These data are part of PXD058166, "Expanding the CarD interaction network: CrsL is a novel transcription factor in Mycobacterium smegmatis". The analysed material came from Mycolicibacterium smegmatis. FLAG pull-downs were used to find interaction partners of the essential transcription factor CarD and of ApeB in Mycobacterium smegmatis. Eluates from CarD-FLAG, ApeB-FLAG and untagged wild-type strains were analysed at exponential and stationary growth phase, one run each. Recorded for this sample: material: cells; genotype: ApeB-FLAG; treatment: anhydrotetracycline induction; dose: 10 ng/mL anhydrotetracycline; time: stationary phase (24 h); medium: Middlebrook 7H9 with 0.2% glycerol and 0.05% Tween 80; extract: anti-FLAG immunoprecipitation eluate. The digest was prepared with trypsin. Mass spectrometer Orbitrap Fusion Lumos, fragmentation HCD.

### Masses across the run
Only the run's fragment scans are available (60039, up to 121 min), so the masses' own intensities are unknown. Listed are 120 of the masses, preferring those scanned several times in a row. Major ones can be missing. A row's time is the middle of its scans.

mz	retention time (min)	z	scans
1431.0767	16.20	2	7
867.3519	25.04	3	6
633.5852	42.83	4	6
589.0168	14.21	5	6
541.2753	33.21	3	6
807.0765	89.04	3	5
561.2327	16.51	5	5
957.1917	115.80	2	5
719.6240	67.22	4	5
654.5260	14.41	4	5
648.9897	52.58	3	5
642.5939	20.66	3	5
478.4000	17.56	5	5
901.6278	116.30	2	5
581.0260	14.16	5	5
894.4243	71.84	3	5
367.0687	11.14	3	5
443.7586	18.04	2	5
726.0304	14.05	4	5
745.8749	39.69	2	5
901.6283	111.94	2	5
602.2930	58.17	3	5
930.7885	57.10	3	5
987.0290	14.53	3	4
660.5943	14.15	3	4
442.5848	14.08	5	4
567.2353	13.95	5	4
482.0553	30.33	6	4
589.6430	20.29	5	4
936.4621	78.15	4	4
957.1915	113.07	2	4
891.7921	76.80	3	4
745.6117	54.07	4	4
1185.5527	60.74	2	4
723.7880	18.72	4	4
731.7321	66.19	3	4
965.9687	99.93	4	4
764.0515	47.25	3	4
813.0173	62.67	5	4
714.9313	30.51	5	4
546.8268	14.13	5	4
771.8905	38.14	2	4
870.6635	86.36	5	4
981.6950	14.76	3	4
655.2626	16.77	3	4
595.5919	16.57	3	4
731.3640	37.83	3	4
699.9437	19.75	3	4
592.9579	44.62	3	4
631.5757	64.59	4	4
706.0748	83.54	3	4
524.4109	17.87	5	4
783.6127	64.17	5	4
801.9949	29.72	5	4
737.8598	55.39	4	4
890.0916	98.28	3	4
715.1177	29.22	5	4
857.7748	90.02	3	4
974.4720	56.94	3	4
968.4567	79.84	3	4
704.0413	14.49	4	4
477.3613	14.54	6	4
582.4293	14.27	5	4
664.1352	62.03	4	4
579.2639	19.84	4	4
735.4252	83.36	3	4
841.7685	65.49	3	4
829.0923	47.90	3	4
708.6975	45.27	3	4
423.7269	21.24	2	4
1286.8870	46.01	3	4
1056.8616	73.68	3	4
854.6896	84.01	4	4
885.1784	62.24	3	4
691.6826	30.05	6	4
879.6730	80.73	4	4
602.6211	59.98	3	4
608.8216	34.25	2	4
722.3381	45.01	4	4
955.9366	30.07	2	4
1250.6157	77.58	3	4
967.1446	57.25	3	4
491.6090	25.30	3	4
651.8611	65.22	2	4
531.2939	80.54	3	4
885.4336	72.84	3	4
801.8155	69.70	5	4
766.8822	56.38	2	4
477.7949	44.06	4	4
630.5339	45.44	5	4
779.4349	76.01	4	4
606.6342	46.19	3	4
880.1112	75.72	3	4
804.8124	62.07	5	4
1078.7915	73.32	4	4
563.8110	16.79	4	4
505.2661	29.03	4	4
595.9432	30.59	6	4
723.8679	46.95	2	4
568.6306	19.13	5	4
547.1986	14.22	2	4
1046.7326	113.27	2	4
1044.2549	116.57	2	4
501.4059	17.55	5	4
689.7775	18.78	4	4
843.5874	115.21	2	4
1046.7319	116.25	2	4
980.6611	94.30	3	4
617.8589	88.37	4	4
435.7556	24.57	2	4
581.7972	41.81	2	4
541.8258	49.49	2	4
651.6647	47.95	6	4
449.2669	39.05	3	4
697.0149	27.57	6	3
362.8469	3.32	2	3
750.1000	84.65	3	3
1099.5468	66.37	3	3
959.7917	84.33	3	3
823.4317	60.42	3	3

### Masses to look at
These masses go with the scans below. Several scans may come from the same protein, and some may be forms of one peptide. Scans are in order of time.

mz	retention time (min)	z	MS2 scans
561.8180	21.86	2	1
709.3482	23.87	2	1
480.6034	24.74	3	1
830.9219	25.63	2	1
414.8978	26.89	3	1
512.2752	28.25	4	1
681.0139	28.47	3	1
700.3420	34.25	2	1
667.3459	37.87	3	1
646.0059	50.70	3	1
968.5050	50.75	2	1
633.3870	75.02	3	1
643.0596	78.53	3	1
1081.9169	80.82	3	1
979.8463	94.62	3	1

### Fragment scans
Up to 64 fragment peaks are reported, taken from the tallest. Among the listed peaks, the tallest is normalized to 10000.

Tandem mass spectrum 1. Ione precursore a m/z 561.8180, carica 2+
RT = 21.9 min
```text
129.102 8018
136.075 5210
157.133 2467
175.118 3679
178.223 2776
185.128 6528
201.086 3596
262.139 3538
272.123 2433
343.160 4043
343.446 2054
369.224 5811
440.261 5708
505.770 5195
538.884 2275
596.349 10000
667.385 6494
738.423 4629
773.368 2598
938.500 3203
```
Sequences that fit:
* IAAEAAGVAPPR - almost certain
Assigned peaks: a2 (157.133) | y1 (175.118) | b2 (185.128) | int AE (201.086) | int AAE (272.123) | int AAEA (343.160) | y3 (369.224) | y4 (440.261) | y6 (596.349) | y7 (667.385) | y8 (738.423) | y10 (938.500)

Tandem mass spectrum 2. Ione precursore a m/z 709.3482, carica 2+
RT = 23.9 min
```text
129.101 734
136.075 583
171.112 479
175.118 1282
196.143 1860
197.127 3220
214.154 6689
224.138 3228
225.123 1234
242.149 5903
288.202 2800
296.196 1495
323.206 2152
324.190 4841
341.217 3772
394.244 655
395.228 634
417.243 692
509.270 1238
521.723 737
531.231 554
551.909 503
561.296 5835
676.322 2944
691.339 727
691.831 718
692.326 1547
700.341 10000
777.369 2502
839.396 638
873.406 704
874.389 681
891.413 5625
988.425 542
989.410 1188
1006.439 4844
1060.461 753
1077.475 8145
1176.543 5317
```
Sequences that fit:
* QLVADNTDGSEIR - almost certain
Assigned peaks: int VA (171.112) | y1 (175.118) | a2 (214.154) | b2-H2O (224.138) | b2-NH3 (225.123) | b2 (242.149) | y2 (288.202) | b3-H2O (323.206) | b3-NH3 (324.190) | b3 (341.217) | b4-H2O (394.244) | b4-NH3 (395.228) | y3 (417.243) | b5-H2O (509.270) | y5 (561.296) | y6 (676.322) | p-H2O++ (700.341) | y7 (777.369) | y8-H2O (873.406) | y8-NH3 (874.389) | y8 (891.413) | y9-H2O (988.425) | y9-NH3 (989.410) | y9 (1006.439) | y10 (1077.475) | y11 (1176.543)

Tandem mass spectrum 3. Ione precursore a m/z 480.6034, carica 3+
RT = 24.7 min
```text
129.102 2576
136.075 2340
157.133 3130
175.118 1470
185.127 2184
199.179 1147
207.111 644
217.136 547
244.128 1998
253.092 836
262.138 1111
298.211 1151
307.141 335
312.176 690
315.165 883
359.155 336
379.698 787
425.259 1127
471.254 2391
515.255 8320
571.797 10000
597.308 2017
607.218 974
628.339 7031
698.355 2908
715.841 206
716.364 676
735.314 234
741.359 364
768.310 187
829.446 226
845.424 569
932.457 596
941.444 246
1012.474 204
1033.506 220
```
Sequences that fit:
* ALILAAESGRPGER - highly likely
Assigned peaks: a2 (157.133) | y1 (175.118) | b2 (185.127) | b3 (298.211) | int AAES (359.155) | y7++ (379.698) | y10++ (515.255) | y11++ (571.797) | y5-NH3 (597.308) | y12++ (628.339) | y7-NH3 (741.359) | y9-NH3 (941.444) | y10-NH3 (1012.474)

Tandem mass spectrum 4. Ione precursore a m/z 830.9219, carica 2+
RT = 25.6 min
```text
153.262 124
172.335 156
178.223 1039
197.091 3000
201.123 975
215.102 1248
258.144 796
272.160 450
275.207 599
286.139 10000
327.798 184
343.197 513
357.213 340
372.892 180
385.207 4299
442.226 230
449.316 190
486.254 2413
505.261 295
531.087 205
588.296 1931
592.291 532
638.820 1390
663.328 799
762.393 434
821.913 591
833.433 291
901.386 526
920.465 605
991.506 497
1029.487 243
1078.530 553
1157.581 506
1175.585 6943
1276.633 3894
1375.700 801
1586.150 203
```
Sequences that fit:
* (+42.01)-TAAVTPSASAVASDDKK - almost certain
Assigned peaks: b2-H2O (197.091) | int VT (201.123) | b2 (215.102) | a3 (258.144) | int AVT (272.160) | y2 (275.207) | b3 (286.139) | int AAVT (343.197) | a4 (357.213) | b4 (385.207) | b5 (486.254) | y4 (505.261) | y12++ (588.296) | y5 (592.291) | y13++ (638.820) | y6 (663.328) | y7 (762.393) | p-H2O++ (821.913) | y8 (833.433) | y9 (920.465) | y10 (991.506) | y11 (1078.530) | y12-H2O (1157.581) | y12 (1175.585) | y13 (1276.633) | y14 (1375.700)

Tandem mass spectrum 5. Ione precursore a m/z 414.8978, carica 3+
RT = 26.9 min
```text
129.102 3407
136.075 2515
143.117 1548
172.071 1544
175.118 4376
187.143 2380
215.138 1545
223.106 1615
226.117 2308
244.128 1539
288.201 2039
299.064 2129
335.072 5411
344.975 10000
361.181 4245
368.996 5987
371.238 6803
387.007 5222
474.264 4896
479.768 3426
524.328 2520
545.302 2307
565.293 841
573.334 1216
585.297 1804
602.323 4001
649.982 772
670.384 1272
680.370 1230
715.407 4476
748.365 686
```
Sequences that fit:
* NGLDKLQLADR - almost certain
Assigned peaks: b2 (172.071) | y1 (175.118) | y3 (361.181) | y4 (474.264) | y8++ (479.768) | y5-NH3 (585.297) | y5 (602.323) | y6 (715.407)

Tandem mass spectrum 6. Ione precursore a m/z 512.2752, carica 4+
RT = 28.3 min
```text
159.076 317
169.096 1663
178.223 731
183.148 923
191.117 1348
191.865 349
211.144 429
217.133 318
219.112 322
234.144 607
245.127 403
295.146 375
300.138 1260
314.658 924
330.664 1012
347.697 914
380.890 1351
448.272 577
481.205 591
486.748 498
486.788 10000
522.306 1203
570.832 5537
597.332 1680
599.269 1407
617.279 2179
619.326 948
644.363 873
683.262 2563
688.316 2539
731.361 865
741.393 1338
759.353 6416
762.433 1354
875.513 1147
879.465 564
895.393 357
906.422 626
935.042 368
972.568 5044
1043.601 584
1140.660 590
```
Sequences that fit:
* C(+57.02)RVNSAAFPAPIEK(+57.02)TISK - about even
* C(+57.02)RVNSAAFPAPIE(+57.02)KTISK - less likely
Assigned peaks under the best match: int SA (159.076) | int PA (169.096) | int PI-CO (183.148) | int AF-CO (191.117) | int PI (211.144) | int FP-CO (217.133) | int AF (219.112) | y2 (234.144) | int FP (245.127) | b5-H2O++ (300.138) | y10+++ (380.890) | y4 (448.272) | y8++ (486.788) | y9++ (522.306) | y10++ (570.832) | b5-H2O (599.269) | b5 (617.279) | y11++ (644.363) | b6 (688.316) | a7 (731.361) | b7 (759.353) | y6 (762.433) | y7 (875.513) | b8 (906.422) | y8 (972.568) | y9 (1043.601) | y10 (1140.660)

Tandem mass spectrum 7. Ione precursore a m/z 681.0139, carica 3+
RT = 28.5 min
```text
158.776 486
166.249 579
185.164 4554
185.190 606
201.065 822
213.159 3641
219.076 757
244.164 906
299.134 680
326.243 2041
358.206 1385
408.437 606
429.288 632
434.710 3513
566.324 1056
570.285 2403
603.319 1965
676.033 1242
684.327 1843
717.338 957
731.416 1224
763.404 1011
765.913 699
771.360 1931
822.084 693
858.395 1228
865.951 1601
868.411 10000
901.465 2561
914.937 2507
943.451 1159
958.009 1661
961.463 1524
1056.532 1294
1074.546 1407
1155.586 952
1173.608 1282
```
Sequences that fit:
* IVLMSDGKETVPSNPDNPK - almost certain
Assigned peaks: a2 (185.164) | b2 (213.159) | int MS (219.076) | y2 (244.164) | int PSN (299.134) | b3 (326.243) | y3 (358.206) | y8++ (434.710) | y5 (570.285) | y6 (684.327) | y7 (771.360) | y16++ (858.395) | y8 (868.411) | y17++ (914.937) | b10-H2O (1056.532) | b10 (1074.546) | b11 (1173.608)

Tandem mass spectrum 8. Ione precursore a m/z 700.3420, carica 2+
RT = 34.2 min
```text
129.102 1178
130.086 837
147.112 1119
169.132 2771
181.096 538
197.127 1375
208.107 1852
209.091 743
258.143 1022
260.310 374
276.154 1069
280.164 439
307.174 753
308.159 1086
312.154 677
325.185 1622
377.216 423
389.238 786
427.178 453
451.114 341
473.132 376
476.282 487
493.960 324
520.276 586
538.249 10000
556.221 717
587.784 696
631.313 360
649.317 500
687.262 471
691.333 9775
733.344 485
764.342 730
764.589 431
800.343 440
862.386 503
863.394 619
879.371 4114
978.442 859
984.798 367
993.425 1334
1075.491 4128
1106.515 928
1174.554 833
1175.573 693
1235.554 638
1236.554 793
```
Sequences that fit:
* QPVPVDDEMLEK - almost certain
Assigned peaks: y1-H2O (129.102) | y1-NH3 (130.086) | y1 (147.112) | int PV-CO (169.132) | int PV (197.127) | b2-H2O (208.107) | b2-NH3 (209.091) | y2-H2O (258.143) | y2 (276.154) | b3-H2O (307.174) | b3-NH3 (308.159) | int PVD (312.154) | b3 (325.185) | y3 (389.238) | int PVDD (427.178) | y4 (520.276) | y9++ (538.249) | int PVDDE (556.221) | y10++ (587.784) | y5-H2O (631.313) | y5 (649.317) | int PVDDEM (687.262) | p-H2O++ (691.333) | b7-H2O (733.344) | y6 (764.342) | b8-H2O (862.386) | y7 (879.371) | y8 (978.442) | b9-H2O (993.425) | y9 (1075.491) | b10-H2O (1106.515) | y10 (1174.554) | b11-H2O (1235.554) | b11-H2O 13C (1236.554)

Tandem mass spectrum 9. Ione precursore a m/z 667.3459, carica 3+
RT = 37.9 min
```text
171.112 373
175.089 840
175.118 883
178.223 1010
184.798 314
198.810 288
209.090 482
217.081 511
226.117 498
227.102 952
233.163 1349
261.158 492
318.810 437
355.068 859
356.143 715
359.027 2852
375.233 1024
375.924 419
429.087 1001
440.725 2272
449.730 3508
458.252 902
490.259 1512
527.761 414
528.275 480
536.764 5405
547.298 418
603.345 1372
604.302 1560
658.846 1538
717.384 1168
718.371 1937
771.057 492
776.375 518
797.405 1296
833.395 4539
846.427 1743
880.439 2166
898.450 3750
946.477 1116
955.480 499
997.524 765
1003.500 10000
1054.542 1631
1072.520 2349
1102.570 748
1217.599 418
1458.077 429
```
Sequences that fit:
* AMVRPGANTVGIDDLDVTR - almost certain
Assigned peaks: int GI (171.112) | a2 (175.089) | y1 (175.118) | int PGA (226.117) | y3 (375.233) | b9-H2O++ (440.725) | b9++ (449.730) | b4 (458.252) | y4 (490.259) | y5 (603.345) | y6 (718.371) | b8 (797.405) | y7 (833.395) | b9-H2O (880.439) | b9 (898.450) | y8 (946.477) | b10 (997.524) | y9 (1003.500) | b11 (1054.542) | y10 (1102.570)
Probable co-eluting peptide: FIPEEISVQDR (2+, m/z 666.84): b2 (261.158) | y5 (604.302) | y6 (717.384) | y7 (846.427) | y9 (1072.520)

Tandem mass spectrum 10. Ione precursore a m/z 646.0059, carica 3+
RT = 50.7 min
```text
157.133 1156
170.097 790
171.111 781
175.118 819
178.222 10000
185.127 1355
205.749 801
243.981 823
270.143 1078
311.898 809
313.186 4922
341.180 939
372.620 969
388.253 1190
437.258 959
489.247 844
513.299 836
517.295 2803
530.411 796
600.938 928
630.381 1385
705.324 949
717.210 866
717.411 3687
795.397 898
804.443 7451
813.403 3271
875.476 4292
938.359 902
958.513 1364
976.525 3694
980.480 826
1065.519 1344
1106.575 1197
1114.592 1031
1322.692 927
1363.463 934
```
Sequences that fit:
* IAQLSGGDAFTASSLEQLK - almost certain
Assigned peaks: a2 (157.133) | b2 (185.127) | b3 (313.186) | y3 (388.253) | b5 (513.299) | y4 (517.295) | y5 (630.381) | y6 (717.411) | b9-H2O (795.397) | y7 (804.443) | b9 (813.403) | y8 (875.476) | y9-H2O (958.513) | y9 (976.525) | y10-NH3 (1106.575)

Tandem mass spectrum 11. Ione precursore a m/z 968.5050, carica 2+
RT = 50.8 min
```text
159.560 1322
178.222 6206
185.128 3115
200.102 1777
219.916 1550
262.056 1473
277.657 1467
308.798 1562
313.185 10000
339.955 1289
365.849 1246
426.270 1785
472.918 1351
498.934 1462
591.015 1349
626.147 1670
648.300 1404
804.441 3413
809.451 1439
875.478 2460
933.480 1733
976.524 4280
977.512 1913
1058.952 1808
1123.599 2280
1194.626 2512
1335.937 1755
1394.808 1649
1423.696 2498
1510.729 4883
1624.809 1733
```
Same neutral mass as scan 10, at another charge and at about the same time. Recurring here: that scan's b2, b3, y7, y8 and y9.
Sequences that fit:
* IAQLSGGDAFTASSLEQLK - almost certain
Assigned peaks: b2 (185.128) | int AQ (200.102) | b3 (313.185) | b4 (426.270) | y7 (804.441) | y8 (875.478) | y9 (976.524) | y10 (1123.599) | y11 (1194.626) | y14 (1423.696) | y15 (1510.729)

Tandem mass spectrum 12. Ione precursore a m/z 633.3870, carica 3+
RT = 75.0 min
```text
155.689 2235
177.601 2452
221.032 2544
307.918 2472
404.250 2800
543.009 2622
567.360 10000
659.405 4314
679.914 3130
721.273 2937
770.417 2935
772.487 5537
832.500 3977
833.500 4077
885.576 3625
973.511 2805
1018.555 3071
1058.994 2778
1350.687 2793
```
Sequences that fit:
* RSIPLPVSYLLAAIGTVK - highly likely
Assigned peaks: y4 (404.250) | b5 (567.360) | y7 (659.405) | y8 (772.487) | b8-H2O (832.500) | b8-NH3 (833.500) | y9 (885.576)

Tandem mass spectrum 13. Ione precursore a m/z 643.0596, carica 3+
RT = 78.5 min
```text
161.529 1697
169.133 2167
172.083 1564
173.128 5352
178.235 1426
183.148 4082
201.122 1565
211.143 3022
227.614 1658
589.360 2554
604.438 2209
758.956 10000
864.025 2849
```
Sequences that fit:
* SIPLPVSYLLAAIGTVKGK - about even
Assigned peaks: a2 (173.128) | int IP-CO (183.148) | b2 (201.122) | int IP (211.143) | y6 (589.360) | y15++ (758.956) | y17++ (864.025)

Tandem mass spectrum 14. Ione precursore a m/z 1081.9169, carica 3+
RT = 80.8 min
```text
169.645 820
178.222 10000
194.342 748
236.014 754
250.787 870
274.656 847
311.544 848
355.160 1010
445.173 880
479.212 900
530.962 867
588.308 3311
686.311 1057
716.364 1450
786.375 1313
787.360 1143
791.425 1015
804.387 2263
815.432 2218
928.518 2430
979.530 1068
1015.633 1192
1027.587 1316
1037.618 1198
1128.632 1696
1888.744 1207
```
Sequences that fit:
* QFADQLTPGINLGLIAYAGTATVLVQPTTNR - about even
Assigned peaks: b4-NH3 (445.173) | y5 (588.308) | b6-NH3 (686.311) | y6 (716.364) | b7-H2O (786.375) | b7-NH3 (787.360) | b7 (804.387) | y7 (815.432) | y8 (928.518) | y9 (1027.587) | y10 (1128.632)

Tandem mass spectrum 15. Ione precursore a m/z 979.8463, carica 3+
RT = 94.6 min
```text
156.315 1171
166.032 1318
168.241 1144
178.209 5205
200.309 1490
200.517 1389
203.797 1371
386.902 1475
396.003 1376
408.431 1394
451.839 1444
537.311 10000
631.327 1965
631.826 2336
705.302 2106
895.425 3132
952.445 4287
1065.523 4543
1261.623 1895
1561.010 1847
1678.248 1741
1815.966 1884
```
Sequences that fit:
* TATGEGIFTALQAIATVGAVIGGGDEPPPAR - about even
Assigned peaks: y5 (537.311) | y9 (895.425) | y10 (952.445) | y11 (1065.523) | b13 (1261.623)

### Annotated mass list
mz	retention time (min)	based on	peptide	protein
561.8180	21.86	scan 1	IAAEAAGVAPPR	NAD-dependent epimerase/dehydratase (I7FUY2)
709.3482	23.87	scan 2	QLVADNTDGSEIR	NAD-dependent epimerase/dehydratase (I7FUY2)
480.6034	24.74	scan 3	ALILAAESGRPGER	NAD-dependent epimerase/dehydratase (I7FUY2)
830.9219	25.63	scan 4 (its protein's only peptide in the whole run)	(+42.01)-TAAVTPSASAVASDDKK	ABC transporter, permease protein SugA (A0R2C2) (rests on one peptide)
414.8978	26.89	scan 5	NGLDKLQLADR	UPF0353 protein (I7G1C3)
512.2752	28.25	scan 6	C(+57.02)RVNSAAFPAPIEK(+57.02)TISK (only a guess)	-
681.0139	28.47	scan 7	IVLMSDGKETVPSNPDNPK	UPF0353 protein (I7G1C3)
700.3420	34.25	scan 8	QPVPVDDEMLEK	UPF0353 protein (I7G1C3)
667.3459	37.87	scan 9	AMVRPGANTVGIDDLDVTR	NAD-dependent epimerase/dehydratase (I7FUY2)
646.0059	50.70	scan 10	IAQLSGGDAFTASSLEQLK	UPF0353 protein (I7G1C3)
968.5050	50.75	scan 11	IAQLSGGDAFTASSLEQLK	UPF0353 protein (I7G1C3)
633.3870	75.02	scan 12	RSIPLPVSYLLAAIGTVK	NAD-dependent epimerase/dehydratase (I7FUY2)
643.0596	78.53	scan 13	SIPLPVSYLLAAIGTVKGK (uncertain)	NAD-dependent epimerase/dehydratase (I7FUY2), if the peptide is right
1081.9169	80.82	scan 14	QFADQLTPGINLGLIAYAGTATVLVQPTTNR (uncertain)	UPF0353 protein (I7G1C3), if the peptide is right
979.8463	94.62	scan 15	TATGEGIFTALQAIATVGAVIGGGDEPPPAR (uncertain)	UPF0353 protein (I7G1C3), if the peptide is right

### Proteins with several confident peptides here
- Scans 1, 2, 3, 9 and 12: 5 peptides of NAD-dependent epimerase/dehydratase (MSMEI_6302, I7FUY2). These scans cover residues 29-60, 227-240 and 256-285 of its 349 residues. Scan 13 may belong here too.
- Scans 5, 7, 8, 10 and 11: 4 peptides of UPF0353 protein (MSMEI_3068, I7G1C3). These scans cover residues 163-173, 205-223 and 258-288 of its 335 residues. Scans 14 and 15 may belong here too.